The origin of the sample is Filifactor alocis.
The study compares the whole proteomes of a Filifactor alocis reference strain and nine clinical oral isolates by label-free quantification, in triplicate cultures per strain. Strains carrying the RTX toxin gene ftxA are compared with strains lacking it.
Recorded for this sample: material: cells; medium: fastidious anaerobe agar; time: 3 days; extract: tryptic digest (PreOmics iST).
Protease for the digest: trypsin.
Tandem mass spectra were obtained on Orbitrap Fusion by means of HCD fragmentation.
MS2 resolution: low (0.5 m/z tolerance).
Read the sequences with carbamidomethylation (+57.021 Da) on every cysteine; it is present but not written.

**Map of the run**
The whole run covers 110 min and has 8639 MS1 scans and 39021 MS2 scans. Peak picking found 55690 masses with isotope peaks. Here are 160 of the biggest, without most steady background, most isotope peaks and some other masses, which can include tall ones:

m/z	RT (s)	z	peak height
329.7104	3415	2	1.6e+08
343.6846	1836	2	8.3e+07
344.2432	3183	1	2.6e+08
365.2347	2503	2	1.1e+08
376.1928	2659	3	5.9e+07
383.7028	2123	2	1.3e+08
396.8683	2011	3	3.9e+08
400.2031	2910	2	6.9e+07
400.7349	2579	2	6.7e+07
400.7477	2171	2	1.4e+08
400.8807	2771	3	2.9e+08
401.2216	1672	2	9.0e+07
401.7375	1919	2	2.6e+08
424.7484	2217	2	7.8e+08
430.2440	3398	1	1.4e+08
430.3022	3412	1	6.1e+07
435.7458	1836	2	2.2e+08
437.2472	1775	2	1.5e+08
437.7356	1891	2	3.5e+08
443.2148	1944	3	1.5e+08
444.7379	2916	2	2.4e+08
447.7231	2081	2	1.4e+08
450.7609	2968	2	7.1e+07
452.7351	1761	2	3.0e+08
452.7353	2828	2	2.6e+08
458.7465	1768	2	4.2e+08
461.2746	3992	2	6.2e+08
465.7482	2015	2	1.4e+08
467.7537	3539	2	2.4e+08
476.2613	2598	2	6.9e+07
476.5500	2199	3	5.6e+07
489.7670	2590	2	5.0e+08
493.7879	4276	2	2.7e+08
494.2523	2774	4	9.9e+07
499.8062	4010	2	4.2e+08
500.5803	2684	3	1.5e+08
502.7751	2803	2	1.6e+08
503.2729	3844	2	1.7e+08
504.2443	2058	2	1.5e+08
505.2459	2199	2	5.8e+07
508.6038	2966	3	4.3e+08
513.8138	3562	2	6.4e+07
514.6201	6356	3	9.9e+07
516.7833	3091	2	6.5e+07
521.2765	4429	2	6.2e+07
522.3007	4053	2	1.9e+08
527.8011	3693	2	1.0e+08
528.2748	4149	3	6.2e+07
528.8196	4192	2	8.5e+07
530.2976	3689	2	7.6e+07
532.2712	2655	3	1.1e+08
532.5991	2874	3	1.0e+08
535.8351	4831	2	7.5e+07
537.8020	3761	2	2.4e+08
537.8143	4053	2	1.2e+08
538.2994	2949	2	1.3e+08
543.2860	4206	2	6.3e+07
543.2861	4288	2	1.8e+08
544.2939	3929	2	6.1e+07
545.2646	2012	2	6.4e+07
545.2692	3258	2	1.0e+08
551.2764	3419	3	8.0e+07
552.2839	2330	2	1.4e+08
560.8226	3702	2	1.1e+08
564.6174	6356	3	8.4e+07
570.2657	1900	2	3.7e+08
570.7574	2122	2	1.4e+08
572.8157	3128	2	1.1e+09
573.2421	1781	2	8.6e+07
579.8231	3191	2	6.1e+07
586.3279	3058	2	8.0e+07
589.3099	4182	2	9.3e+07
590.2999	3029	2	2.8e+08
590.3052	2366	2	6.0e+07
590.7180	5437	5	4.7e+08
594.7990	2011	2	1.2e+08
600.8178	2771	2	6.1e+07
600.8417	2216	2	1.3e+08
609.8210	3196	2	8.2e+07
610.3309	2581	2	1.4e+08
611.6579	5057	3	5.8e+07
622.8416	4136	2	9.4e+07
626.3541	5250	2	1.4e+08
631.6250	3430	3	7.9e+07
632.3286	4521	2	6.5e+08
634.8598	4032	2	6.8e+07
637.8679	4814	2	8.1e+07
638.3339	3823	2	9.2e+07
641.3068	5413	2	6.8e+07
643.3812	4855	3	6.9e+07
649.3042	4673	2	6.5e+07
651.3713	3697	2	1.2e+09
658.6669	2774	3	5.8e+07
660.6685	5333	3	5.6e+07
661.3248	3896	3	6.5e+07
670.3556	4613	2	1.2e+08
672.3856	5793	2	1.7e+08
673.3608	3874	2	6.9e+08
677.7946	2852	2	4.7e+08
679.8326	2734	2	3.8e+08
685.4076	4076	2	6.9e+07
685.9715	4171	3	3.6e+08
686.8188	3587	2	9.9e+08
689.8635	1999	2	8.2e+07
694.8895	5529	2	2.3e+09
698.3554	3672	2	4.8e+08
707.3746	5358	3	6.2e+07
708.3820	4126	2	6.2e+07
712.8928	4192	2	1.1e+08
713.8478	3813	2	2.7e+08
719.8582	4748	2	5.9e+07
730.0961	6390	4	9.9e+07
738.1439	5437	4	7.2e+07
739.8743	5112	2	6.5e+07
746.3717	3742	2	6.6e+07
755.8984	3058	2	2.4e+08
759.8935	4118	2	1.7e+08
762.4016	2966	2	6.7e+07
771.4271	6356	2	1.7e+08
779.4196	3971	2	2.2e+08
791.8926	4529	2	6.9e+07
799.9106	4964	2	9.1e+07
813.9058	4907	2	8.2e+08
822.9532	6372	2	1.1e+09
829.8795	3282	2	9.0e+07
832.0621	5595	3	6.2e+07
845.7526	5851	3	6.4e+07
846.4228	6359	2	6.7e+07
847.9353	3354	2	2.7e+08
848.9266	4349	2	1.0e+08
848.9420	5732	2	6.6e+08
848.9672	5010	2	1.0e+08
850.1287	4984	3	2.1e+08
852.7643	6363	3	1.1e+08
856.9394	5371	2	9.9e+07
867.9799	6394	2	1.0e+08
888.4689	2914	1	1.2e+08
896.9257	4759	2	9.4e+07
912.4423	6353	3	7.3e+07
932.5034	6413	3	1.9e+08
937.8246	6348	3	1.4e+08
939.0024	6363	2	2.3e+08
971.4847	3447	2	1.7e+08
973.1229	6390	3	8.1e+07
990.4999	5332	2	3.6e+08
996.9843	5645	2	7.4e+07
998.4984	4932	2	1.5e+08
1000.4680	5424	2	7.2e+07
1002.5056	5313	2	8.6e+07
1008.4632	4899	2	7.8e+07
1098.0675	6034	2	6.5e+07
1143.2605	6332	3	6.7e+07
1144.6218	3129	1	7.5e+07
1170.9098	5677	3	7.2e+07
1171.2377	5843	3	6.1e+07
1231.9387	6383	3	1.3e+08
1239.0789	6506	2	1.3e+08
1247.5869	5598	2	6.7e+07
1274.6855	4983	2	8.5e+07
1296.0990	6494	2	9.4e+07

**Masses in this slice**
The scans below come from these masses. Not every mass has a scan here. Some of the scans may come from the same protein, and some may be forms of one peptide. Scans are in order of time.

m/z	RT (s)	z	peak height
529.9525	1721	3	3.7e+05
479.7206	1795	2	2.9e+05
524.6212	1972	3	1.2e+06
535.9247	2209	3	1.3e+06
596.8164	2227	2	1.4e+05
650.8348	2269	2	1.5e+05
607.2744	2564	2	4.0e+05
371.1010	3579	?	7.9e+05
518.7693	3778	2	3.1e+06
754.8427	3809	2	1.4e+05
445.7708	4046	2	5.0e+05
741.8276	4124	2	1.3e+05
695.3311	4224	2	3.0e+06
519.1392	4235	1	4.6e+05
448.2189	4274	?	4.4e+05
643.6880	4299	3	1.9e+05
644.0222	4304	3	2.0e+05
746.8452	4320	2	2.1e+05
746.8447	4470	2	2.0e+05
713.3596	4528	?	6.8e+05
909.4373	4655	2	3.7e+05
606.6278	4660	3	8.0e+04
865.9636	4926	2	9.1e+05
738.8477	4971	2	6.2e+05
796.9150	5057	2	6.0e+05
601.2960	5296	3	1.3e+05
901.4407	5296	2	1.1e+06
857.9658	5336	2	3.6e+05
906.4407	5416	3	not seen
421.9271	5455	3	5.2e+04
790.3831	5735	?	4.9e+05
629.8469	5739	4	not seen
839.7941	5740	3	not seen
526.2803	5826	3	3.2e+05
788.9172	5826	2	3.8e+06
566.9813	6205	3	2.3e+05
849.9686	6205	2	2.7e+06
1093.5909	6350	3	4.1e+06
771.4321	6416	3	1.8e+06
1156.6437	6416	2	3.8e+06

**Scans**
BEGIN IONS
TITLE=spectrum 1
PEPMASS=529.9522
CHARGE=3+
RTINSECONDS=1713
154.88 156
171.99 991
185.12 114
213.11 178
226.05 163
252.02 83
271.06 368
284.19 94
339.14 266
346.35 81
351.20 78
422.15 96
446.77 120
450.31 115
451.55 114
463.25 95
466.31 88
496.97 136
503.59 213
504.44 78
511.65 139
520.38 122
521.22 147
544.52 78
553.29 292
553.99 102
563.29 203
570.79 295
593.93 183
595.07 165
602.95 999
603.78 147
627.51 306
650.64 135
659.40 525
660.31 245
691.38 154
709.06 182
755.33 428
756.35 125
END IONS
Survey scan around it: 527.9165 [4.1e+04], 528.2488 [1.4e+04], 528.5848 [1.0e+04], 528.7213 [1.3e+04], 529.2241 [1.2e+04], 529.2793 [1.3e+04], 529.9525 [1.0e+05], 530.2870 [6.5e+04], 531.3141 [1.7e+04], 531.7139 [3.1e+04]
Possible peptides:
* GNVIVVNHPM[+15.9949]VQHK, 0.99
Source protein: Uracil phosphoribosyltransferase (upp, D6GS77)
Peak assignments:
* 602.95 = y(10)^2
* 171.99 = b(2)
* 659.40 = y(11)^2
* 755.33 = y(6)
* 271.06 = b(3)
* 553.29 = y(9)^2
* 503.59 = y(8)^2
* 709.06 = y(12)^2
* 756.35 = y(6) 13C
* 446.77 = y(7)^2
* 284.19 = y(2)

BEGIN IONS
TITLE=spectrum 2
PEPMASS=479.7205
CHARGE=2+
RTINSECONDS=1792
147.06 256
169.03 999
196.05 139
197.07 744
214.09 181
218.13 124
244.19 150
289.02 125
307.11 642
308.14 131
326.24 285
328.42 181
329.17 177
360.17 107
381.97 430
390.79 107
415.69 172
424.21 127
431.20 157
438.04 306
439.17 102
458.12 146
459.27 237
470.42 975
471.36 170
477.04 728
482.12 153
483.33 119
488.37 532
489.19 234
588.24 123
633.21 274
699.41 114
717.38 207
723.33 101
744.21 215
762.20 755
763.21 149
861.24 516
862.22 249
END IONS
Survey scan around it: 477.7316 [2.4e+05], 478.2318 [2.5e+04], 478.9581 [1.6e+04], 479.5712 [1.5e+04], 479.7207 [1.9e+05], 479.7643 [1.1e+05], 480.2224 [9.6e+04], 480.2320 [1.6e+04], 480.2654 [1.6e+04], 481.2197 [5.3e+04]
Possible peptides:
* PVEYYCK, 0.99
Source protein: Uracil phosphoribosyltransferase (upp, D6GS77)
Peak assignments:
* 169.03 = a(2)
* 470.42 = precursor-H2O^2
* 762.20 = y(5)
* 197.07 = b(2)
* 307.11 = y(2)
* 861.24 = y(6)
* 381.97 = y(5)^2
* 326.24 = b(3)
* 633.21 = y(4)
* 147.06 = y(1)
* 862.22 = y(6) 13C
* 744.21 = y(5)-H2O
* 431.20 = y(6)^2
* 763.21 = y(5) 13C
* 289.02 = y(2)-H2O

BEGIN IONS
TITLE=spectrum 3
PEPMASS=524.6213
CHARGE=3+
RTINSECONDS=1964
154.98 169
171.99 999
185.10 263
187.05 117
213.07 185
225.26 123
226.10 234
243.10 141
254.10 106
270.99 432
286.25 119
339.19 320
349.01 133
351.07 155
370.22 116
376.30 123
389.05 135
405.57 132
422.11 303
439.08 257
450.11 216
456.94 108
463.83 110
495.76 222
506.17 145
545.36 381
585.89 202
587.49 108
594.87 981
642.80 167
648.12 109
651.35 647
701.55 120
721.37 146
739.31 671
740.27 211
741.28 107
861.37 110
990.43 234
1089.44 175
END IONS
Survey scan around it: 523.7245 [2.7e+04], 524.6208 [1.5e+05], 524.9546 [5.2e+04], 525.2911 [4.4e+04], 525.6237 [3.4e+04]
Relative to scan 1, this peptide measures about 15.99 Da lighter. Recurring here: scan 1's b(2) and b(3). Shifted by that mass, divided by the ion's charge: scan 1's y(6) to 739.31, y(7)^2 to 439.08, y(8)^2 to 495.76, y(9)^2 to 545.36, y(10)^2 to 594.87.
Possible peptides:
* GNVIVVNHPMVQHK, 0.99
Source protein: Uracil phosphoribosyltransferase (upp, D6GS77)
Peak assignments:
* 171.99 = b(2)
* 594.87 = y(10)^2
* 739.31 = y(6)
* 651.35 = y(11)^2
* 270.99 = b(3)
* 545.36 = y(9)^2
* 439.08 = y(7)^2
* 990.43 = y(8)
* 495.76 = y(8)^2
* 740.27 = y(6) 13C
* 1089.44 = y(9)
* 154.98 = b(2)-NH3
* 721.37 = y(6)-H2O
* 243.10 = a(3)
* 349.01 = b(7)^2
* 370.22 = y(6)^2
* 254.10 = b(3)-NH3

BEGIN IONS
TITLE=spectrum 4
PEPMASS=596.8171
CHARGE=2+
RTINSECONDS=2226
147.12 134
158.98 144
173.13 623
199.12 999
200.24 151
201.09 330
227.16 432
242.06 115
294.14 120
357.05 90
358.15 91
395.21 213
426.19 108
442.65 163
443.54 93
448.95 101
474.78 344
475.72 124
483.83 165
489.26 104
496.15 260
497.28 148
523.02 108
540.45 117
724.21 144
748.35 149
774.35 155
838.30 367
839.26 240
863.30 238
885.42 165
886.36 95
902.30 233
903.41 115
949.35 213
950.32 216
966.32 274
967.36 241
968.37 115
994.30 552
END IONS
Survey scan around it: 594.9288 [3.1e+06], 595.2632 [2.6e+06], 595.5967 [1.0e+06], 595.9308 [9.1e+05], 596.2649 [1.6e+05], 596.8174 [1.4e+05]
Possible peptides:
* IIQNDITTM[+15.9949]K, 0.99
Source protein: Macro domain protein (HMPREF0389_01383, D6GTE5)
Peak assignments:
* 199.12 = a(2)
* 227.16 = b(2)
* 838.30 = y(7)
* 474.78 = y(8)-H2O^2
* 966.32 = y(8)
* 496.15 = y(4)
* 839.26 = y(7) 13C
* 395.21 = y(3)
* 949.35 = y(8)-NH3
* 483.83 = y(8)^2
* 724.21 = y(6)
* 147.12 = y(1)
* 294.14 = y(2)
* 540.45 = y(9)^2

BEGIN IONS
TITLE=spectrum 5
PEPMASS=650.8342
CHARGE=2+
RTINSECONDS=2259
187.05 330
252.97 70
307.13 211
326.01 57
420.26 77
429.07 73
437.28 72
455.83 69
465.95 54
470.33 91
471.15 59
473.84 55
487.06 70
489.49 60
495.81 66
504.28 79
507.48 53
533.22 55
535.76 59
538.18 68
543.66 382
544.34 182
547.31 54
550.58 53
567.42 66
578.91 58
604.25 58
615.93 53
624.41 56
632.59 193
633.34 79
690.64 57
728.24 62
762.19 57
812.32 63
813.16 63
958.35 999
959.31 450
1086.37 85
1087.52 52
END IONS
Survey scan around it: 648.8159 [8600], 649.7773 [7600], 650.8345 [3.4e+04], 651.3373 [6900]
Possible peptides:
* TLKPVEYYCK, 0.95
Source protein: Uracil phosphoribosyltransferase (upp, D6GS77)
Peak assignments:
* 958.35 = y(7)
* 959.31 = y(7) 13C
* 543.66 = y(8)^2
* 187.05 = a(2)
* 307.13 = y(2)
* 470.33 = y(3)
* 1086.37 = y(8)
* 762.19 = y(5)
* 1087.52 = y(8) 13C

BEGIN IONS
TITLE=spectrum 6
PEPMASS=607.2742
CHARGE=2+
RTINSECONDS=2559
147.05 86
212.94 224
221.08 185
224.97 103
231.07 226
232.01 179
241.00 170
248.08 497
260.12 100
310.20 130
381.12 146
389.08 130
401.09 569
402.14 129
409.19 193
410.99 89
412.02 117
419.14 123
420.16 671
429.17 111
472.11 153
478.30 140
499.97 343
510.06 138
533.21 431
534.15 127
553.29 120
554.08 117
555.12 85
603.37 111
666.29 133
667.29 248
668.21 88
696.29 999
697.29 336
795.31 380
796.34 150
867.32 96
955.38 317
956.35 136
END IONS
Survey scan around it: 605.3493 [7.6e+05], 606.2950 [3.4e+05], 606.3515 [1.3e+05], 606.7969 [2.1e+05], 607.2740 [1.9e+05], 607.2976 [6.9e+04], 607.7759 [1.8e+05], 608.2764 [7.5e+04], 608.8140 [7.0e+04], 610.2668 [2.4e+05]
Possible peptides:
* EECVYIGDTK, 0.99
Source protein: HAD hydrolase, family IA, variant 1 (HMPREF0389_01129, D6GSP2)
Peak assignments:
* 696.29 = y(6)
* 420.16 = y(4)
* 401.09 = b(3)-H2O
* 248.08 = y(2)
* 533.21 = y(5)
* 795.31 = y(7)
* 697.29 = y(6) 13C
* 955.38 = y(8)
* 231.07 = a(2) or y(2)-NH3
* 241.00 = b(2)-H2O
* 796.34 = y(7) 13C
* 478.30 = y(8)^2
* 956.35 = y(8) 13C
* 534.15 = y(5) 13C
* 419.14 = b(3)
* 147.05 = y(1)

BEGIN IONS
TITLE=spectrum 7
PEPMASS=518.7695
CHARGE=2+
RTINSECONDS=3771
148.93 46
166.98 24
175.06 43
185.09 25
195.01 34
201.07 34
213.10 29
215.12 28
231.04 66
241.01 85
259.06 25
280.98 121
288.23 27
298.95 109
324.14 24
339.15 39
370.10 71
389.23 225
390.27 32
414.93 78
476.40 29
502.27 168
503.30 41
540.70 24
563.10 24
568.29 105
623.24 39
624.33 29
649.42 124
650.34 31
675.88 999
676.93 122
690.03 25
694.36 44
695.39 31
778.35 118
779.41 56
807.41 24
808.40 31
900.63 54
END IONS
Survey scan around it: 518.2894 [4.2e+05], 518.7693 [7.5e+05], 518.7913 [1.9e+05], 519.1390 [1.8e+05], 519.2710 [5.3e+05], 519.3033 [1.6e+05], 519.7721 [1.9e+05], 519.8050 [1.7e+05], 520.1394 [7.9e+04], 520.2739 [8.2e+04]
Possible peptides:
* EEEFITLR, 0.98
Source protein: Uncharacterized protein (HMPREF0389_00526, D6GSG8)
Peak assignments:
* 389.23 = y(3)
* 502.27 = y(4)
* 649.42 = y(5)
* 778.35 = y(6)
* 241.01 = b(2)-H2O
* 370.10 = b(3)-H2O
* 231.04 = a(2)
* 779.41 = y(6) 13C
* 175.06 = y(1)
* 503.30 = y(4) 13C
* 390.27 = y(3) 13C
* 650.34 = y(5) 13C
* 288.23 = y(2)
* 259.06 = b(2)

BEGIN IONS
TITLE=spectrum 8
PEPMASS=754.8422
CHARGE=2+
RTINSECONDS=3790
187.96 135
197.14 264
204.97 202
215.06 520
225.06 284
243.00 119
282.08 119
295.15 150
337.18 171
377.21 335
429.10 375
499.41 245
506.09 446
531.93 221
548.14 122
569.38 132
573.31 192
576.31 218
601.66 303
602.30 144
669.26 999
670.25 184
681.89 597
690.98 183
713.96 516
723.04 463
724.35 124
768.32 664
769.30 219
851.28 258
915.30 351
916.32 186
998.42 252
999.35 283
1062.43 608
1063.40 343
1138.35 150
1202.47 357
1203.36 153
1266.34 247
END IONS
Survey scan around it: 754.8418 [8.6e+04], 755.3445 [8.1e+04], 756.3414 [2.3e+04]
Possible peptides:
* EIGM[+15.9949]FM[+15.9949]VYETTR, 0.99
Source protein: Uracil phosphoribosyltransferase (upp, D6GS77)
Peak assignments:
* 669.26 = y(5)
* 768.32 = y(6)
* 1062.43 = y(8)
* 215.06 = a(2)
* 506.09 = y(4)
* 429.10 = b(4)-H2O
* 915.30 = y(7)
* 1063.40 = y(8) 13C
* 377.21 = y(3)
* 225.06 = b(2)-H2O
* 1266.34 = y(10)
* 531.93 = y(8)^2
* 769.30 = y(6) 13C
* 576.31 = b(5)-H2O
* 916.32 = y(7) 13C
* 670.25 = y(5) 13C
* 243.00 = b(2)
* 282.08 = b(3)-H2O

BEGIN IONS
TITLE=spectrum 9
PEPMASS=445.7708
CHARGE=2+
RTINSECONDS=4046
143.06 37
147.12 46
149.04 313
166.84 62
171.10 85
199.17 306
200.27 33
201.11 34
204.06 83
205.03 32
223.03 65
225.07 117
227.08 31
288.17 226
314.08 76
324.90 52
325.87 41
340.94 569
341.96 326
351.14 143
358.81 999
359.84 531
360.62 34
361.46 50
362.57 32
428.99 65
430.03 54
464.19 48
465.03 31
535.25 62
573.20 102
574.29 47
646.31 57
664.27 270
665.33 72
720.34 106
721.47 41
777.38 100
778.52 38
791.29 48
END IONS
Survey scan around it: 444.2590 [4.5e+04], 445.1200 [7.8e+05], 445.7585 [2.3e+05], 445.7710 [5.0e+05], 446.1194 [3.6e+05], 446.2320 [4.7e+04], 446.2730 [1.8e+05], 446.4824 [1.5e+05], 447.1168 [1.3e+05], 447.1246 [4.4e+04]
Possible peptides:
* IIEALFGK, 0.99
Source protein: HAD hydrolase, family IA, variant 1 (HMPREF0389_01129, D6GSP2)
Peak assignments:
* 199.17 = a(2)
* 664.27 = y(6)
* 351.14 = y(3)
* 777.38 = y(7)
* 204.06 = y(2)
* 665.33 = y(6) 13C
* 535.25 = y(5)
* 646.31 = y(6)-H2O
* 464.19 = y(4)
* 147.12 = y(1)
* 778.52 = y(7) 13C
* 227.08 = b(2)

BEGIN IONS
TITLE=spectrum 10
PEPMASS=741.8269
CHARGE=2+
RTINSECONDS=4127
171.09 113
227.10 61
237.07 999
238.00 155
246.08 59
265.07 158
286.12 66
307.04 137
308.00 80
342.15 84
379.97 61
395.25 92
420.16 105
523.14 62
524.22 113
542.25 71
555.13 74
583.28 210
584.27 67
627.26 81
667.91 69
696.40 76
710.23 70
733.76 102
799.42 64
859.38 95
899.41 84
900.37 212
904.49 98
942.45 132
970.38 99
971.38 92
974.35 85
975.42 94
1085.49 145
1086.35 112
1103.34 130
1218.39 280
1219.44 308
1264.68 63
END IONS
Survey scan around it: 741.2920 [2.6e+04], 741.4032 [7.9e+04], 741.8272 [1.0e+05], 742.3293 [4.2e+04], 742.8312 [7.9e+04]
Possible peptides:
* TYDEDYLYLCK, 0.99
Source protein: HAD hydrolase, family IA, variant 1 (HMPREF0389_01129, D6GSP2)
Peak assignments:
* 237.07 = a(2)
* 1218.39 = y(9)
* 900.37 = b(7)
* 583.28 = y(4)
* 265.07 = b(2)
* 1085.49 = y(8)-H2O
* 307.04 = y(2)
* 1103.34 = y(8)
* 1086.35 = y(8)-H2O 13C
* 420.16 = y(3)
* 859.38 = y(6)
* 974.35 = y(7)
* 696.40 = y(5)
* 584.27 = y(4) 13C
* 379.97 = b(3)

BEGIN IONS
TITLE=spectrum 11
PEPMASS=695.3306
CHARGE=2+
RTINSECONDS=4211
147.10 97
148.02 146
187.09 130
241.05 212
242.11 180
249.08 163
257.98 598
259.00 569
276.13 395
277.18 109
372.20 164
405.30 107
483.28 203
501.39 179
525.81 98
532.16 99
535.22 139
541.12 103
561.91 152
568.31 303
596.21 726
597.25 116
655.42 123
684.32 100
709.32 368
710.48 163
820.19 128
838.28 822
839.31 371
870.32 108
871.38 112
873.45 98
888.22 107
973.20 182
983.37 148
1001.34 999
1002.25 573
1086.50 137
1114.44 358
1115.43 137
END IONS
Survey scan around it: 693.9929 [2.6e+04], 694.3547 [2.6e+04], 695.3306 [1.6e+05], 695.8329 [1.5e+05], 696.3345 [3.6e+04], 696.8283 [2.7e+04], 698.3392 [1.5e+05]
Possible peptides:
* SEEHLIEYLQE, 0.99
Source protein: Uncharacterized protein (HMPREF0389_00526, D6GSG8)
Peak assignments:
* 1001.34 = b(8)
* 838.28 = b(7)
* 596.21 = b(5)
* 1002.25 = b(8) 13C
* 276.13 = y(2)
* 839.31 = b(7) 13C
* 709.32 = b(6)
* 1114.44 = b(9)
* 483.28 = b(4)
* 501.39 = b(8)^2
* 372.20 = y(3)-NH3
* 710.48 = b(6) 13C
* 983.37 = b(8)-H2O
* 148.02 = y(1)
* 535.22 = y(4)-NH3
* 1115.43 = b(9) 13C
* 1086.50 = a(9)
* 820.19 = b(7)-H2O
* 597.25 = b(5) 13C

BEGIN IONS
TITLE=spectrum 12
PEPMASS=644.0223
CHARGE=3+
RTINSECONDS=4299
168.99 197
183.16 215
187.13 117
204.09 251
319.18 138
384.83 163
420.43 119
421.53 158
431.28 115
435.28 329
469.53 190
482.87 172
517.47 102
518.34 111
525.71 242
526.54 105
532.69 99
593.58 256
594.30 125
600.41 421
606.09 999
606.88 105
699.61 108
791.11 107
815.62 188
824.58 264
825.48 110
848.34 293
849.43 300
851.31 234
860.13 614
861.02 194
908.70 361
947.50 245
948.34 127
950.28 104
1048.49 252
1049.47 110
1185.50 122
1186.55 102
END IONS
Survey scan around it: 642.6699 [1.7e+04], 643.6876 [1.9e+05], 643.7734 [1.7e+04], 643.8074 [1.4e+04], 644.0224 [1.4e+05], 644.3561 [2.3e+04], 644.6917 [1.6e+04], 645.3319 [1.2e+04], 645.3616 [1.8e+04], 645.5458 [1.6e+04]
Possible peptides:
* LPASYVIHTVGPIYVDGK at M+1, 0.99
Source protein: Macro domain protein (HMPREF0389_01383, D6GTE5)
Peak assignments:
* 606.09 = y(17)^3
* 860.13 = y(16)^2
* 908.70 = y(17)^2
* 848.34 = y(8)
* 824.58 = y(15)^2
* 593.58 = y(11)^2
* 1048.49 = y(10)
* 204.09 = y(2)
* 947.50 = y(9)
* 183.16 = a(2)
* 815.62 = y(15)-H2O^2
* 482.87 = b(9)-H2O^2
* 319.18 = y(3)
* 948.34 = y(9) 13C
* 1185.50 = y(11)
* 187.13 = y(2)-NH3
* 1049.47 = y(10) 13C
* 699.61 = y(13)^2
* 1186.55 = y(11) 13C

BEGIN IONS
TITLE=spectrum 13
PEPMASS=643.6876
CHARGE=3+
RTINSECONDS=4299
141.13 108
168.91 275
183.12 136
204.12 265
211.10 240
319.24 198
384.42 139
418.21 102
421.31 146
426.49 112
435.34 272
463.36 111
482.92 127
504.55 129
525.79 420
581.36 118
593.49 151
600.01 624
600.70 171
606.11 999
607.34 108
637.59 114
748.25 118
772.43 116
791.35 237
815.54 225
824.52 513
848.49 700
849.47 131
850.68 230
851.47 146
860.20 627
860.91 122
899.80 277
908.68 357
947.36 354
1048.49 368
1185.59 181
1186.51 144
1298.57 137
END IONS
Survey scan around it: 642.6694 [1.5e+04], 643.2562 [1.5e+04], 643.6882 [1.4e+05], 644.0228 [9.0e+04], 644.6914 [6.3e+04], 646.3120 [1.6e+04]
Possible peptides:
* LPASYVIHTVGPIYVDGK, 0.99
Source protein: Macro domain protein (HMPREF0389_01383, D6GTE5)
Peak assignments:
* 606.11 = y(17)^3
* 848.49 = y(8)
* 860.20 = y(16)^2
* 824.52 = y(15)^2
* 1048.49 = y(10)
* 908.68 = y(17)^2
* 947.36 = y(9)
* 204.12 = y(2)
* 211.10 = b(2)
* 791.35 = y(7)
* 815.54 = y(15)-H2O^2
* 319.24 = y(3)
* 1185.59 = y(11)
* 593.49 = y(11)^2
* 1186.51 = y(11) 13C
* 1298.57 = y(12)
* 183.12 = a(2)
* 849.47 = y(8) 13C
* 482.92 = b(9)-H2O^2
* 581.36 = y(5)
* 418.21 = y(4)

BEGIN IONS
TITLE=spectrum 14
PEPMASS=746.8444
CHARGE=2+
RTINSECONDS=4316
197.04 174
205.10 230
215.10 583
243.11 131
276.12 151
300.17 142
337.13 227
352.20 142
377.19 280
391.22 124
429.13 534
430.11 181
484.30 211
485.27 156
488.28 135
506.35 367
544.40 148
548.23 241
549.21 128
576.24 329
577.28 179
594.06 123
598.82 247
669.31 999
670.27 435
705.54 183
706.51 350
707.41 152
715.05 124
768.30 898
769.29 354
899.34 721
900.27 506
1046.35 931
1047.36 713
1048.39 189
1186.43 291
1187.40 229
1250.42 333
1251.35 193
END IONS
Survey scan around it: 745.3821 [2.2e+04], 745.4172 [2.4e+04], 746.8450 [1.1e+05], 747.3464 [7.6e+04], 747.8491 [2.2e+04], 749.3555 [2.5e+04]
Against scan 8, this peptide measures about 16.00 Da lighter. The peaks in common include that scan's b(2), y(3), y(4), y(5) and y(6). Shifted by that mass: that scan's y(7) to 899.34, y(8) to 1046.35, y(10) to 1250.42.
Possible peptides:
* EIGM[+15.9949]FMVYETTR, 0.99
Source protein: Uracil phosphoribosyltransferase (upp, D6GS77)
Peak assignments:
* 669.31 = y(5)
* 1046.35 = y(8)
* 768.30 = y(6)
* 899.34 = y(7)
* 1047.36 = y(8) 13C
* 215.10 = a(2)
* 429.13 = b(4)-H2O
* 900.27 = y(7) 13C
* 670.27 = y(5) 13C
* 506.35 = y(4)
* 769.29 = y(6) 13C
* 1250.42 = y(10)
* 576.24 = b(5)-H2O
* 377.19 = y(3)
* 1251.35 = y(10) 13C
* 430.11 = b(4)-H2O 13C
* 276.12 = y(2)
* 300.17 = b(3)
* 488.28 = y(4)-H2O
* 243.11 = b(2)
* 594.06 = b(5)

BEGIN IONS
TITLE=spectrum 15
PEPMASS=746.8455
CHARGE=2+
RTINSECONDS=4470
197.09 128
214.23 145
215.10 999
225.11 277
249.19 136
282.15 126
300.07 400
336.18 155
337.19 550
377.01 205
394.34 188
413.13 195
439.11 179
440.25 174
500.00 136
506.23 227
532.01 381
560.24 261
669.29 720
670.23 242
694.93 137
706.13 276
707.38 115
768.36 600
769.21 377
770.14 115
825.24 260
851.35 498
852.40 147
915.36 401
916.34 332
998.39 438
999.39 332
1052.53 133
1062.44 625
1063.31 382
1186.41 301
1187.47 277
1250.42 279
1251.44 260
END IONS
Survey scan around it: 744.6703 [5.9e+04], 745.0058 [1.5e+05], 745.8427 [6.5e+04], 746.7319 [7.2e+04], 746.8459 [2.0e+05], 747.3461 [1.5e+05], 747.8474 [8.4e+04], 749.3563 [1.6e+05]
Same precursor as scan 14, but 3 min later. A modification may sit on another residue here, which would move the fragments between the two sites. Recurring here: scan 14's b(3), y(4), y(5), y(6) and y(10).
Possible peptides:
* EIGMFM[+15.9949]VYETTR, 0.99
Source protein: Uracil phosphoribosyltransferase (upp, D6GS77)
Peak assignments:
* 215.10 = a(2)
* 669.29 = y(5)
* 1062.44 = y(8)
* 768.36 = y(6)
* 915.36 = y(7)
* 300.07 = b(3)
* 1063.31 = y(8) 13C
* 532.01 = y(8)^2
* 769.21 = y(6) 13C
* 1250.42 = y(10)
* 225.11 = b(2)-H2O
* 560.24 = b(5)-H2O
* 1251.44 = y(10) 13C
* 670.23 = y(5) 13C
* 506.23 = y(4)
* 413.13 = b(4)-H2O
* 282.15 = b(3)-H2O

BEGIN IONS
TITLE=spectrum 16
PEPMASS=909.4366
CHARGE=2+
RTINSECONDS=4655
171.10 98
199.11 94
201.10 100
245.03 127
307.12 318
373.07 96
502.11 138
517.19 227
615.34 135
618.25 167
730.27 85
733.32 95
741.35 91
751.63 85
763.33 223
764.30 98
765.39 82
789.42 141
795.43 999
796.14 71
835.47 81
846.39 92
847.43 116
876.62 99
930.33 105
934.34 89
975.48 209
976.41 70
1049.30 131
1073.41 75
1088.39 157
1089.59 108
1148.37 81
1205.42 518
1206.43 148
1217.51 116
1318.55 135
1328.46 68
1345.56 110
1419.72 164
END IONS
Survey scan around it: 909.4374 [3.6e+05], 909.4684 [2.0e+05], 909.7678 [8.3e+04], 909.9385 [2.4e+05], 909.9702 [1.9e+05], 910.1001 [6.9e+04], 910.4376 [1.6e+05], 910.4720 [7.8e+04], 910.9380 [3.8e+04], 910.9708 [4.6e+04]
Possible peptides:
* DLPM[+15.9949]QEIEIDTPICK, 0.99
Source protein: Uracil phosphoribosyltransferase (upp, D6GS77)
Peak assignments:
* 795.43 = y(13)^2
* 307.12 = y(2)
* 517.19 = y(4)
* 975.48 = y(8)
* 618.25 = y(5)
* 1088.39 = y(9)
* 1217.51 = y(10)
* 1345.56 = y(11)
* 1089.59 = y(9) 13C
* 201.10 = a(2)
* 733.32 = y(6)
* 846.39 = y(7)
* 730.27 = b(6)
* 976.41 = y(8) 13C
* 1328.46 = y(11)-NH3

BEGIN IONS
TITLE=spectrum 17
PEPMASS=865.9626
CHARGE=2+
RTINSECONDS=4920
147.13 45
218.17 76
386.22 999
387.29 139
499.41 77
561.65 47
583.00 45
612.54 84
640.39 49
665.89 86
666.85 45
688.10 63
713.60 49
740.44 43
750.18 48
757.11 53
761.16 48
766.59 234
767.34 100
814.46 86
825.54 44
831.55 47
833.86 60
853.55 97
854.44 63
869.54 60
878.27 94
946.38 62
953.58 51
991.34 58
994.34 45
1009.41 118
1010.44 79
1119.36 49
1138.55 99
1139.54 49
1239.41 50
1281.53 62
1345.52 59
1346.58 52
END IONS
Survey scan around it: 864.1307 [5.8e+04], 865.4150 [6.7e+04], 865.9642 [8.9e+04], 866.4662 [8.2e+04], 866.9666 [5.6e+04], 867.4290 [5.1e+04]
Possible peptides:
* AGLGM[+15.9949]M[+15.9949]EGVLQLIPAAK, 0.99
Source protein: Uracil phosphoribosyltransferase (upp, D6GS77)
Peak assignments:
* 386.22 = y(4)
* 387.29 = y(4) 13C
* 1009.41 = y(10)
* 1138.55 = y(11)
* 853.55 = y(8)
* 878.27 = b(9)
* 612.54 = y(6)
* 1010.44 = y(10) 13C
* 499.41 = y(5)
* 218.17 = y(2)
* 854.44 = y(8) 13C
* 1345.52 = b(13)
* 991.34 = b(10)
* 1346.58 = b(13) 13C
* 1119.36 = b(11)
* 1139.54 = y(11) 13C
* 761.16 = b(8)-H2O
* 147.13 = y(1)
* 740.44 = y(7)

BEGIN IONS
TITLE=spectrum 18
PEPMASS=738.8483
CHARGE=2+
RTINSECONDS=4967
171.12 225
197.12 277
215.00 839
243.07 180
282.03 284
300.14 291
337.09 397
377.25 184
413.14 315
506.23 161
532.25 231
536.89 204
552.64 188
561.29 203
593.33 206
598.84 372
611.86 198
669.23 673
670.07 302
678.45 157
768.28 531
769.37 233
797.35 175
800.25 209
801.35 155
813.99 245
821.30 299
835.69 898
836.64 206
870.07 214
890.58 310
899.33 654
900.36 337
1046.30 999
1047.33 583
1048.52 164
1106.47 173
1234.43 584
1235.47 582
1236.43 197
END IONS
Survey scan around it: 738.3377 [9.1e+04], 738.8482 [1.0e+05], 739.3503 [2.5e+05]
Against scan 14, the neutral mass is about 15.99 Da lighter. Shared peaks include scan 14's b(2), b(3), y(3), y(4), y(5), y(6), y(7) and y(8). Shifted by that mass: that scan's y(10) to 1234.43.
Possible peptides:
* EIGMFMVYETTR, 0.99
Source protein: Uracil phosphoribosyltransferase (upp, D6GS77)
Peak assignments:
* 1046.30 = y(8)
* 215.00 = a(2)
* 669.23 = y(5)
* 899.33 = y(7)
* 1234.43 = y(10)
* 1047.33 = y(8) 13C
* 768.28 = y(6)
* 900.36 = y(7) 13C
* 413.14 = b(4)-H2O
* 670.07 = y(5) 13C
* 300.14 = b(3)
* 282.03 = b(3)-H2O
* 769.37 = y(6) 13C
* 377.25 = y(3)
* 243.07 = b(2)
* 506.23 = y(4)

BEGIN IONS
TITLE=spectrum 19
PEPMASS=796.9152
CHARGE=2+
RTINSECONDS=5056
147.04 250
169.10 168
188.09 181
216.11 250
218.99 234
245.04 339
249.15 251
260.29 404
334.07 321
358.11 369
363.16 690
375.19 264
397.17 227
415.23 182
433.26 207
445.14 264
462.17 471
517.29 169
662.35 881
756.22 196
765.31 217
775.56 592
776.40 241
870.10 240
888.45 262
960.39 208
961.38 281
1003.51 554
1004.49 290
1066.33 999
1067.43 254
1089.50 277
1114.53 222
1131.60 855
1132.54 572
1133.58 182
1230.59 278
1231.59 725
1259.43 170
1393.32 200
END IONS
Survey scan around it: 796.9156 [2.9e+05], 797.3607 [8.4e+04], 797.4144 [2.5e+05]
Possible peptides:
* NTM[+15.9949]VQDLISLSDLK, 0.99
Source protein: Uncharacterized protein (HMPREF0389_00526, D6GSG8)
Peak assignments:
* 662.35 = y(6)
* 1131.60 = y(10)
* 363.16 = b(3)
* 775.56 = y(7)
* 1132.54 = y(10) 13C
* 1003.51 = y(9)
* 462.17 = b(4) or y(4)
* 260.29 = y(2)
* 1004.49 = y(9) 13C
* 1230.59 = y(11)
* 375.19 = y(3)
* 445.14 = b(4)-NH3
* 888.45 = y(8)
* 216.11 = b(2)
* 147.04 = y(1)
* 776.40 = y(7) 13C
* 1114.53 = b(10)-NH3 or y(10)-NH3
* 188.09 = a(2)

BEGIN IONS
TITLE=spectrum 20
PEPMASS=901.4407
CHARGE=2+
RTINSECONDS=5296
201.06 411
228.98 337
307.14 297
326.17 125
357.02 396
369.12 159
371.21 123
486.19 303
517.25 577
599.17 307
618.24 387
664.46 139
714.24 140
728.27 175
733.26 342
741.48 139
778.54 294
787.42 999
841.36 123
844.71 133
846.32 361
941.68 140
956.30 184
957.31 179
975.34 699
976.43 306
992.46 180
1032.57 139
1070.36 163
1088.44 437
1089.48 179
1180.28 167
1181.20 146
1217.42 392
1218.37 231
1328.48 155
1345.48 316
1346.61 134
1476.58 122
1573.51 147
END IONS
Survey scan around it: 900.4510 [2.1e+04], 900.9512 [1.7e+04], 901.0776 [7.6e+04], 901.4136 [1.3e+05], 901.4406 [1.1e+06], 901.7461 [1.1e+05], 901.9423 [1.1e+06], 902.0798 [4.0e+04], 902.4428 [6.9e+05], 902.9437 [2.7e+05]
Relative to scan 16, this peptide measures about 15.99 Da lighter. Shared peaks include that scan's y(4), y(5), y(6), y(7), y(8), y(9), y(10) and y(11). Moved by the same mass, divided by the ion's charge: scan 16's b(6) to 714.24, y(13)^2 to 787.42.
Possible peptides:
* DLPMQEIEIDTPICK, 0.99
Source protein: Uracil phosphoribosyltransferase (upp, D6GS77)
Peak assignments:
* 787.42 = y(13)^2
* 975.34 = y(8)
* 517.25 = y(4)
* 1088.44 = y(9)
* 201.06 = a(2)
* 1217.42 = y(10)
* 618.24 = y(5)
* 846.32 = y(7)
* 733.26 = y(6)
* 228.98 = b(2)
* 1345.48 = y(11)
* 976.43 = y(8) 13C
* 307.14 = y(2)
* 1218.37 = y(10) 13C
* 956.30 = b(8)
* 1089.48 = y(9) 13C
* 1070.36 = y(9)-H2O
* 1328.48 = y(11)-NH3
* 1573.51 = y(13)
* 714.24 = b(6)
* 664.46 = y(11)-H2O^2
* 1346.61 = y(11) 13C
* 326.17 = b(3)
* 1476.58 = y(12)

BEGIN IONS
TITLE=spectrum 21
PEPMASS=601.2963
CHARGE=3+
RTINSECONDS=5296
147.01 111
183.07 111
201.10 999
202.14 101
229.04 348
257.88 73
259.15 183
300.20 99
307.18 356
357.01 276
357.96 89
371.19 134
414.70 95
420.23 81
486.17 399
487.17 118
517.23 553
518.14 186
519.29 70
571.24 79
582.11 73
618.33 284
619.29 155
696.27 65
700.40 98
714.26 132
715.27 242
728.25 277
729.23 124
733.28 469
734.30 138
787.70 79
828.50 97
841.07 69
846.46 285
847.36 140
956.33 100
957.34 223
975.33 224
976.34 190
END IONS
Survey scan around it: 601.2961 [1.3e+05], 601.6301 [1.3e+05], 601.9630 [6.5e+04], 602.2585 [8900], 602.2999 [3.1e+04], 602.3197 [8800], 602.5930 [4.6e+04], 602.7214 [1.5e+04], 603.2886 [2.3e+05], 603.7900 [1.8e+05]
The same neutral mass as scan 20, at another charge and at about the same time. Recurring here: scan 20's b(8), y(2), y(4), y(5), y(6), y(7), y(8) and y(13)^2.
Possible peptides:
* DLPMQEIEIDTPICK, 0.99
Source protein: Uracil phosphoribosyltransferase (upp, D6GS77)
Peak assignments:
* 201.10 = a(2)
* 517.23 = y(4)
* 733.28 = y(6)
* 307.18 = y(2)
* 229.04 = b(2)
* 846.46 = y(7)
* 618.33 = y(5)
* 715.27 = y(6)-H2O
* 975.33 = y(8)
* 518.14 = y(4) 13C
* 259.15 = y(4)^2
* 847.36 = y(7) 13C
* 734.30 = y(6) 13C
* 714.26 = b(6)
* 147.01 = y(1)
* 956.33 = b(8)
* 828.50 = b(14)^2
* 414.70 = b(7)^2 or y(7)-H2O^2
* 420.23 = y(3)
* 787.70 = y(13)^2
* 696.27 = b(6)-H2O

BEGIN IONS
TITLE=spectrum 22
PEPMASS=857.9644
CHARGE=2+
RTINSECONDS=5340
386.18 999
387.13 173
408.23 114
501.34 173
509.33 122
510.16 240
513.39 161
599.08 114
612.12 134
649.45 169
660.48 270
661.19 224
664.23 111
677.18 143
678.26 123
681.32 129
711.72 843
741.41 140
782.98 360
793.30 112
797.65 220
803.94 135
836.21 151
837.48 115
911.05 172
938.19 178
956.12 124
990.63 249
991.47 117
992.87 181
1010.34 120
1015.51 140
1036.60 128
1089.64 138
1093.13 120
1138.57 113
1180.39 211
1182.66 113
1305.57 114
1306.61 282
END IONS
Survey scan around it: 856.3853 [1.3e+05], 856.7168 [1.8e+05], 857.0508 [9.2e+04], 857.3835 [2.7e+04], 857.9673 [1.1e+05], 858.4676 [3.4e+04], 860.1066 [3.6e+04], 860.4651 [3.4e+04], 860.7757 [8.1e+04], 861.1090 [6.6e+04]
Possible peptides:
* AGLGMM[+15.9949]EGVLQLIPAAK, 0.45
* AGLGM[+15.9949]MEGVLQLIPAAK, 0.15
Positional isomers that this scan does not fully resolve.
Source protein: Uracil phosphoribosyltransferase (upp, D6GS77), if the peptide is right
Peak assignments, taking the likeliest candidate:
* 386.18 = y(4)
* 387.13 = y(4) 13C
* 1138.57 = y(11)

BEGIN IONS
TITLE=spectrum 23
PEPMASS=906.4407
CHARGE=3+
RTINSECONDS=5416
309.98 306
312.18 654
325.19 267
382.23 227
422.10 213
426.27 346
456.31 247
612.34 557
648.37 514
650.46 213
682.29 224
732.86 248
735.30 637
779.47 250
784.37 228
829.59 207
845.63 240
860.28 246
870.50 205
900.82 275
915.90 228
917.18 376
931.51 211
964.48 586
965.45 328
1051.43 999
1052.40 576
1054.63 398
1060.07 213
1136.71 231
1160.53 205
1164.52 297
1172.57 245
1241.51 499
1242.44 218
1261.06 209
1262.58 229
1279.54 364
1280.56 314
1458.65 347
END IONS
Possible peptides: none found

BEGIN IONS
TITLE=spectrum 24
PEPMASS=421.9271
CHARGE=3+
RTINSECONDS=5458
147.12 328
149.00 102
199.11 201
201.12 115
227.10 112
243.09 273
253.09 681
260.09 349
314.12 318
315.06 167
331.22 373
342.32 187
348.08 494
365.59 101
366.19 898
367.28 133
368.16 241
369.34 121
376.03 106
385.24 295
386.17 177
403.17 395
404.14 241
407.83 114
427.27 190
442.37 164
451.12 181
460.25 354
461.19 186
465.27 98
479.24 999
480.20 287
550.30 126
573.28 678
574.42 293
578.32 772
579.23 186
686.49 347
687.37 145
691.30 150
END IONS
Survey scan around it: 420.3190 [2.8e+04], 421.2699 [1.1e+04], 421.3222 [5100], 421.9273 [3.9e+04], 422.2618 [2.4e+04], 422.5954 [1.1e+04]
Possible peptides:
* HDLLVILEALK, 0.99
Source protein: Uncharacterized protein (HMPREF0389_00526, D6GSG8)
Peak assignments:
* 479.24 = b(4)
* 366.19 = b(3)
* 578.32 = b(5)
* 253.09 = b(2)
* 573.28 = y(5)
* 403.17 = b(7)^2
* 331.22 = y(3)
* 460.25 = y(4)
* 260.09 = y(2)
* 686.49 = y(6)
* 147.12 = y(1)
* 574.42 = y(5) 13C
* 480.20 = b(4) 13C
* 579.23 = b(5) 13C
* 691.30 = b(6)
* 687.37 = y(6) 13C
* 367.28 = b(3) 13C
* 550.30 = b(10)-H2O^2 or a(5)

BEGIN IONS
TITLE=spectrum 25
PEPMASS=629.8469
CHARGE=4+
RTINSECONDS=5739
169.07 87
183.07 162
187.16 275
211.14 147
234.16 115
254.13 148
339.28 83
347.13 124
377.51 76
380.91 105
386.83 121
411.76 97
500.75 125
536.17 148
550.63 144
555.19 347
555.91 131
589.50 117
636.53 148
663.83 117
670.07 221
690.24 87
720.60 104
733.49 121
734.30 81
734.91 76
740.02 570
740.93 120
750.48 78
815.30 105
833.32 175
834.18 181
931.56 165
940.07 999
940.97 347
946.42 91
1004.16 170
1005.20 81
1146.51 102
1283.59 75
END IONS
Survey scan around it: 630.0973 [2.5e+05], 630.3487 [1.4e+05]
Possible peptides:
* EGIPLKPDAQALHSILDELELSK, 0.99
Source protein: HAD hydrolase, family IA, variant 1 (HMPREF0389_01129, D6GSP2)
Peak assignments:
* 940.07 = y(17)^2
* 740.02 = y(20)^3
* 187.16 = b(2)
* 670.07 = y(18)^3
* 834.18 = y(15)^2
* 1004.16 = y(18)^2
* 347.13 = y(3)
* 589.50 = y(5)
* 234.16 = y(2)
* 720.60 = b(14)-H2O^2
* 1146.51 = y(10)
* 946.42 = y(8)
* 169.07 = b(2)-H2O
* 1283.59 = y(11)

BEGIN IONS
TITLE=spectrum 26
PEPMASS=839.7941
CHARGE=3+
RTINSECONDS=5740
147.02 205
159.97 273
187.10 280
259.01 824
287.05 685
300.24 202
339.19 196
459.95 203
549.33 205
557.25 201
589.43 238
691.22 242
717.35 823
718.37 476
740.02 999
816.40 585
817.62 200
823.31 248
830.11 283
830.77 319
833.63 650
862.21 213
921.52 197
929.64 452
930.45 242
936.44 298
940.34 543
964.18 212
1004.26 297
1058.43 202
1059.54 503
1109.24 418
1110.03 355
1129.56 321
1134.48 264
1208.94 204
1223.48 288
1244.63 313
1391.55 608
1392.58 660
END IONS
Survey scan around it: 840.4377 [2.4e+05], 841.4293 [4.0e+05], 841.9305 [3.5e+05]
Possible peptides:
* EGIPLKPDAQALHSILDELELSK at M+1, 0.90
Source protein: HAD hydrolase, family IA, variant 1 (HMPREF0389_01129, D6GSP2)
Peak assignments:
* 740.02 = y(20)^3
* 717.35 = b(7)-H2O
* 816.40 = y(7)-NH3
* 940.34 = y(17)^2
* 1059.54 = y(9)
* 1109.24 = y(20)^2
* 1004.26 = y(18)^2
* 187.10 = b(2)
* 589.43 = y(5)
* 147.02 = y(1)
* 300.24 = b(3)
* 921.52 = b(9)

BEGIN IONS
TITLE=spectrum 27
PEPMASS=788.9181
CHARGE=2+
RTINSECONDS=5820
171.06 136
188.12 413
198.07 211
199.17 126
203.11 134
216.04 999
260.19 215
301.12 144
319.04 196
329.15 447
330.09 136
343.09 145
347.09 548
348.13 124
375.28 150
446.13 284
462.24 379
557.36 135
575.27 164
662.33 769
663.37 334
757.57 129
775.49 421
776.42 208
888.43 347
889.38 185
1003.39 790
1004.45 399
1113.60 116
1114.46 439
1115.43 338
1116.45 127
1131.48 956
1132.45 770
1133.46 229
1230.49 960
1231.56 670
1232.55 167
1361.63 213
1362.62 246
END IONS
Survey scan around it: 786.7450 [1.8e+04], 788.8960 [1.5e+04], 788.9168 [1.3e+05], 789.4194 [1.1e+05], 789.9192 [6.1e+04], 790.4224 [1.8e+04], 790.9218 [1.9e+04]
Against scan 19, this peptide measures about 15.99 Da lighter. Recurring here: scan 19's y(2), y(3), y(6), y(7), y(8), y(9), y(10) and y(11). Shifted by that mass: that scan's b(3) to 347.09.
Possible peptides:
* NTMVQDLISLSDLK, 0.99
Source protein: Uncharacterized protein (HMPREF0389_00526, D6GSG8)
Peak assignments:
* 216.04 = b(2)
* 1230.49 = y(11)
* 1131.48 = y(10)
* 1003.39 = y(9)
* 1132.45 = y(10) 13C
* 662.33 = y(6)
* 1231.56 = y(11) 13C
* 347.09 = b(3)
* 329.15 = b(3)-H2O
* 775.49 = y(7)
* 188.12 = a(2)
* 1004.45 = y(9) 13C
* 462.24 = y(4)
* 888.43 = y(8)
* 663.37 = y(6) 13C
* 446.13 = b(4)
* 260.19 = y(2)
* 1361.63 = y(12)
* 198.07 = b(2)-H2O
* 776.42 = y(7) 13C
* 319.04 = a(3)
* 889.38 = y(8) 13C
* 575.27 = y(5)
* 375.28 = y(3)
* 1113.60 = y(10)-H2O

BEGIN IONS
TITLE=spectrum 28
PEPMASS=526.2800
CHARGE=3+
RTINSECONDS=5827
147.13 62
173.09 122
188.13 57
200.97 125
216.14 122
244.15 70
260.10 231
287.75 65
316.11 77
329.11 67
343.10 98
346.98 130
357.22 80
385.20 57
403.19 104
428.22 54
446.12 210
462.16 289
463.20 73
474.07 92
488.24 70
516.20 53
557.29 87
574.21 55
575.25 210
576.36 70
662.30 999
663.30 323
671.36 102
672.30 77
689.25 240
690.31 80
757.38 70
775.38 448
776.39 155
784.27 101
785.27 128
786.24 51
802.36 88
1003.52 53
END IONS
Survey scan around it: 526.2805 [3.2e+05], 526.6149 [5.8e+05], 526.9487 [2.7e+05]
The same neutral mass as scan 27, in a different charge state and at about the same time. Shared peaks include that scan's b(3), b(4), y(2), y(4), y(5), y(6), y(7) and y(9).
Possible peptides:
* NTMVQDLISLSDLK, 0.99
Source protein: Uncharacterized protein (HMPREF0389_00526, D6GSG8)
Peak assignments:
* 662.30 = y(6)
* 775.38 = y(7)
* 663.30 = y(6) 13C
* 462.16 = y(4)
* 689.25 = b(6)
* 260.10 = y(2)
* 575.25 = y(5)
* 446.12 = b(4)
* 776.39 = y(7) 13C
* 346.98 = b(3)
* 785.27 = b(7)-NH3
* 216.14 = b(2)
* 784.27 = b(7)-H2O
* 802.36 = b(7)
* 557.29 = y(5)-H2O or y(10)-H2O^2
* 357.22 = y(3)-H2O
* 690.31 = b(6) 13C
* 463.20 = y(4) 13C
* 576.36 = y(5) 13C
* 757.38 = y(7)-H2O
* 329.11 = b(3)-H2O
* 147.13 = y(1)
* 574.21 = b(5)
* 428.22 = b(4)-H2O
* 1003.52 = y(9)
* 786.24 = b(7)-NH3 13C

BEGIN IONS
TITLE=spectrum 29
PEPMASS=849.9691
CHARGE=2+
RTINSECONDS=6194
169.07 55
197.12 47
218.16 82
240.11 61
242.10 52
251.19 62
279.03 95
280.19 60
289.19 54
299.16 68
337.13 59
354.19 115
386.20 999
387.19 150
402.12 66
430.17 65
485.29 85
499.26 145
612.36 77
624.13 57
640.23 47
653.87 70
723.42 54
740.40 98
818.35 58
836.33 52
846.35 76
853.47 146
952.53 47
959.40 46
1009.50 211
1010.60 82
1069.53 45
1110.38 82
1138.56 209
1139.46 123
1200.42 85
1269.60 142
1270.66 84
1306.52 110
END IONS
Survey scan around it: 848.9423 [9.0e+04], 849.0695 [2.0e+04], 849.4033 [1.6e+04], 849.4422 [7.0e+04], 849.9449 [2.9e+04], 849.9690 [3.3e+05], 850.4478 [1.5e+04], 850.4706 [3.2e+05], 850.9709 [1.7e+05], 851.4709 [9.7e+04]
Compared with scan 17, the neutral mass is about 31.99 Da lighter. Recurring here: that scan's y(2), y(4), y(5), y(6), y(7), y(8), y(10) and y(11). Shifted by that mass: scan 17's b(9) to 846.35, b(10) to 959.40.
Possible peptides:
* AGLGMMEGVLQLIPAAK, 0.99
Source protein: Uracil phosphoribosyltransferase (upp, D6GS77)
Peak assignments:
* 386.20 = y(4)
* 1009.50 = y(10)
* 1138.56 = y(11)
* 387.19 = y(4) 13C
* 853.47 = y(8)
* 499.26 = y(5)
* 1269.60 = y(12)
* 1139.46 = y(11) 13C
* 740.40 = y(7)
* 1200.42 = b(12)
* 1270.66 = y(12) 13C
* 218.16 = y(2)
* 1010.60 = y(10) 13C
* 612.36 = y(6)
* 846.35 = b(9)
* 299.16 = b(4)
* 402.12 = a(5)
* 430.17 = b(5)
* 818.35 = a(9)
* 723.42 = y(7)-NH3
* 289.19 = y(3)
* 242.10 = b(3)
* 952.53 = y(9)
* 959.40 = b(10)
* 1069.53 = b(11)-H2O

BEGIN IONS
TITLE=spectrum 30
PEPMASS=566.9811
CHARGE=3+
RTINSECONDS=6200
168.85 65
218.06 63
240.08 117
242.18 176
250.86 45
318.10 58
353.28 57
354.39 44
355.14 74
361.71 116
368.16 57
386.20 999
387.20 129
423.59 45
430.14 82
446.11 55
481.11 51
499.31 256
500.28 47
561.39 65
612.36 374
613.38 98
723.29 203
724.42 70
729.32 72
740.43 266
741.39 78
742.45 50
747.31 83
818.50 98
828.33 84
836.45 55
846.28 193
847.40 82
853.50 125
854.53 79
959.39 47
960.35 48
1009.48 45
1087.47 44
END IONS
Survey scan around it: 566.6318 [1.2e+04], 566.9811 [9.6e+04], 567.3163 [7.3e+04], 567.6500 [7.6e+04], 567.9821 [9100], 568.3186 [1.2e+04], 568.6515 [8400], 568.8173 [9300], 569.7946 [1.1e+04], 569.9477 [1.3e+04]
Same neutral mass as scan 29, in a different charge state and at about the same time. Recurring here: that scan's b(10), y(2), y(4), y(5), y(6), y(7), y(8) and y(10).
Possible peptides:
* AGLGMMEGVLQLIPAAK, 0.99
Source protein: Uracil phosphoribosyltransferase (upp, D6GS77)
Peak assignments:
* 386.20 = y(4)
* 612.36 = y(6)
* 740.43 = y(7)
* 499.31 = y(5)
* 846.28 = b(9)
* 242.18 = b(3)
* 387.20 = y(4) 13C
* 853.50 = y(8)
* 613.38 = y(6) 13C
* 828.33 = b(9)-H2O
* 747.31 = b(8)
* 847.40 = b(9) 13C
* 430.14 = b(5)
* 854.53 = y(8) 13C
* 218.06 = y(2)
* 368.16 = y(4)-H2O
* 836.45 = y(8)-NH3
* 959.39 = b(10)
* 500.28 = y(5) 13C
* 423.59 = b(9)^2
* 1009.48 = y(10)
* 1087.47 = b(11)

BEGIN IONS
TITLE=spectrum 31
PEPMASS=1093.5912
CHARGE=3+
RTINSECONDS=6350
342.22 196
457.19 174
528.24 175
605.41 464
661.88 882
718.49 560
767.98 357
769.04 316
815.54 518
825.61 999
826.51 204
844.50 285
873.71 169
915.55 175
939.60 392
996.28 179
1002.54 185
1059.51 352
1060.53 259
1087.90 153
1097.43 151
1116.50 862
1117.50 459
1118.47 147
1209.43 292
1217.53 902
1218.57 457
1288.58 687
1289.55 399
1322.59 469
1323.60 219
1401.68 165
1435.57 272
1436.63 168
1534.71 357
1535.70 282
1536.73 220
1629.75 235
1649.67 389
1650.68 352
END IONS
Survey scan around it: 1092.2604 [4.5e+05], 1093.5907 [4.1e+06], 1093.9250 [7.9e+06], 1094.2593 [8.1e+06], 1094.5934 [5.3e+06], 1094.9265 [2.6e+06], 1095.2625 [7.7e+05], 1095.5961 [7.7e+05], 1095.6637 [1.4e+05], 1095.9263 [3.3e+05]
Possible peptides:
* LPQDVEERELLLVDPMLATGGSASAAIELLK, 0.90
Source protein: Uracil phosphoribosyltransferase (upp, D6GS77)
Peak assignments:
* 825.61 = b(14)^2
* 1217.53 = y(13)
* 661.88 = b(11)^2
* 1116.50 = y(12)
* 1288.58 = y(14)
* 718.49 = b(12)^2
* 815.54 = y(17)^2
* 1322.59 = b(11)
* 605.41 = b(10)^2
* 1117.50 = y(12) 13C
* 1218.57 = y(13) 13C
* 1289.55 = y(14) 13C
* 939.60 = b(16)^2
* 1649.67 = b(14)
* 767.98 = b(13)^2
* 1534.71 = b(13) or y(29)^2
* 1059.51 = y(11)
* 1650.68 = b(14) 13C
* 1209.43 = b(10)
* 844.50 = y(8)
* 1435.57 = b(12)
* 1060.53 = y(11) 13C
* 1629.75 = y(17)
* 1323.60 = b(11) 13C
* 1002.54 = y(10)
* 996.28 = b(17)^2
* 915.55 = y(9)
* 873.71 = b(15)^2
* 1436.63 = b(12) 13C
* 1401.68 = y(15)

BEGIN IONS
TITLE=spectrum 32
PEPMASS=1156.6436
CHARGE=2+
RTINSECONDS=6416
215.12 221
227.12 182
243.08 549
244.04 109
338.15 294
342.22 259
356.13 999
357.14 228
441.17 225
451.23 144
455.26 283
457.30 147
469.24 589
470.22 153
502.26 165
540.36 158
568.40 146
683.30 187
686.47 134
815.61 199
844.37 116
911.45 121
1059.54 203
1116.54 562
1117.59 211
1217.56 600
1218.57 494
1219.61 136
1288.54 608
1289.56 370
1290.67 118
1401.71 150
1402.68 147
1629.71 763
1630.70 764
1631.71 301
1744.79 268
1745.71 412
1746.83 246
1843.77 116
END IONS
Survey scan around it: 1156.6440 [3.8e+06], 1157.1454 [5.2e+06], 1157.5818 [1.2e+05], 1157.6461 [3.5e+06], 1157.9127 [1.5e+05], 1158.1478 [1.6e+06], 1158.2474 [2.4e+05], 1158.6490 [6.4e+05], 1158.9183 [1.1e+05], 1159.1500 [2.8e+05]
Compared with scan 31, the neutral mass is about 966.48 Da lighter. Shared peaks include that scan's y(8), y(11), y(12), y(13), y(14), y(15), y(17) and y(17)^2. Shifted by that mass: that scan's b(10) to 243.08 (b(2) here), b(11) to 356.13 (b(3) here), b(12) to 469.24 (b(4) here), b(14) to 683.30 (b(6) here).
Possible peptides:
* ELLLVDPMLATGGSASAAIELLK, 0.99
Source protein: Uracil phosphoribosyltransferase (upp, D6GS77)
Peak assignments:
* 356.13 = b(3)
* 1630.70 = y(17) 13C
* 1629.71 = y(17)
* 1288.54 = y(14)
* 1217.56 = y(13)
* 469.24 = b(4)
* 1116.54 = y(12)
* 243.08 = b(2)
* 1218.57 = y(13) 13C
* 1289.56 = y(14) 13C
* 338.15 = b(3)-H2O
* 1744.79 = y(18)
* 357.14 = b(3) 13C
* 441.17 = a(4)
* 215.12 = a(2)
* 1117.59 = y(12) 13C
* 1059.54 = y(11)
* 815.61 = y(17)^2
* 683.30 = b(6)
* 502.26 = y(4)
* 540.36 = a(5)
* 470.22 = b(4) 13C
* 1401.71 = y(15)
* 1402.68 = y(15) 13C
* 568.40 = b(5)
* 451.23 = b(4)-H2O
* 686.47 = y(6)
* 911.45 = b(8)
* 844.37 = y(8)
* 1843.77 = y(19)

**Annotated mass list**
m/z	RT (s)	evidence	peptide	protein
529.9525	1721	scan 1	GNVIVVNHPM[+15.9949]VQHK	upp
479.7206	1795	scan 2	PVEYYCK	upp
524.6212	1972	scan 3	GNVIVVNHPMVQHK	upp
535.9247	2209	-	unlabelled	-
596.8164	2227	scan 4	IIQNDITTM[+15.9949]K	Macro domain protein (D6GTE5)
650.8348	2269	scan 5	TLKPVEYYCK	upp
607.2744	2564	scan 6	EECVYIGDTK	HAD hydrolase, family IA, variant 1 (D6GSP2)
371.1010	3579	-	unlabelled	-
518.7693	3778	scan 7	EEEFITLR	Uncharacterized protein (D6GSG8)
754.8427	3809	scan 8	EIGM[+15.9949]FM[+15.9949]VYETTR	upp
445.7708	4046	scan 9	IIEALFGK	HAD hydrolase, family IA, variant 1 (D6GSP2)
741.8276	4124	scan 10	TYDEDYLYLCK	HAD hydrolase, family IA, variant 1 (D6GSP2)
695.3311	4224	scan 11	SEEHLIEYLQE	Uncharacterized protein (D6GSG8)
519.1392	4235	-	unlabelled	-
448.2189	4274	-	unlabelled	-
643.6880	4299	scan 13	LPASYVIHTVGPIYVDGK	Macro domain protein (D6GTE5)
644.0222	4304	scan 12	LPASYVIHTVGPIYVDGK at M+1	Macro domain protein (D6GTE5)
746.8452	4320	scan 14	EIGM[+15.9949]FMVYETTR	upp
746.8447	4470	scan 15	EIGMFM[+15.9949]VYETTR	upp
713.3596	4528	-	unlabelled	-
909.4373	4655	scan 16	DLPM[+15.9949]QEIEIDTPICK	upp
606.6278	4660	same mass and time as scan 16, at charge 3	DLPM[+15.9949]QEIEIDTPICK	upp
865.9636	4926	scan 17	AGLGM[+15.9949]M[+15.9949]EGVLQLIPAAK	upp
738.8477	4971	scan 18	EIGMFMVYETTR	upp
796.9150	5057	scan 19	NTM[+15.9949]VQDLISLSDLK	Uncharacterized protein (D6GSG8)
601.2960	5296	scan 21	DLPMQEIEIDTPICK	upp
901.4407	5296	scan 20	DLPMQEIEIDTPICK	upp
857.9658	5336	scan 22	AGLGMM[+15.9949]EGVLQLIPAAK (only a guess)	upp, if the peptide is right
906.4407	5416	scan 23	unlabelled	-
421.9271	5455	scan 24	HDLLVILEALK	Uncharacterized protein (D6GSG8)
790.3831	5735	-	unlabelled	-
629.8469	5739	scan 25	EGIPLKPDAQALHSILDELELSK	HAD hydrolase, family IA, variant 1 (D6GSP2)
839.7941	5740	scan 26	EGIPLKPDAQALHSILDELELSK at M+1	HAD hydrolase, family IA, variant 1 (D6GSP2)
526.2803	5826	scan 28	NTMVQDLISLSDLK	Uncharacterized protein (D6GSG8)
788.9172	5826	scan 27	NTMVQDLISLSDLK	Uncharacterized protein (D6GSG8)
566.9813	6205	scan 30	AGLGMMEGVLQLIPAAK	upp
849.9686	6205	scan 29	AGLGMMEGVLQLIPAAK	upp
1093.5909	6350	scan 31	LPQDVEERELLLVDPMLATGGSASAAIELLK	upp
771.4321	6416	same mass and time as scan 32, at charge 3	ELLLVDPMLATGGSASAAIELLK	upp
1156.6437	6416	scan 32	ELLLVDPMLATGGSASAAIELLK	upp

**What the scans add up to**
- Scans 1, 2, 3, 5, 8, 14, 15, 16, 17, 18, 20, 21, 29, 30, 31 and 32: 8 peptides of Uracil phosphoribosyltransferase (upp, D6GS77). These scans cover residues 4-17, 37-63, 82-98 and 110-150 of its 211 residues. Scan 22 may belong here too.
- Scans 4, 12 and 13: 2 peptides of Macro domain protein (HMPREF0389_01383, D6GTE5). These scans cover residues 30-39 and 92-109 of its 192 residues.
- Scans 6, 9, 10, 25 and 26: 4 peptides of HAD hydrolase, family IA, variant 1 (HMPREF0389_01129, D6GSP2). These scans cover residues 91-101, 134-141 and 152-184 of its 229 residues.
- Scans 7, 11, 19, 24, 27 and 28: 4 peptides of Uncharacterized protein (HMPREF0389_00526, D6GSG8). These scans cover residues 18-28 and 36-68 of its 68 residues.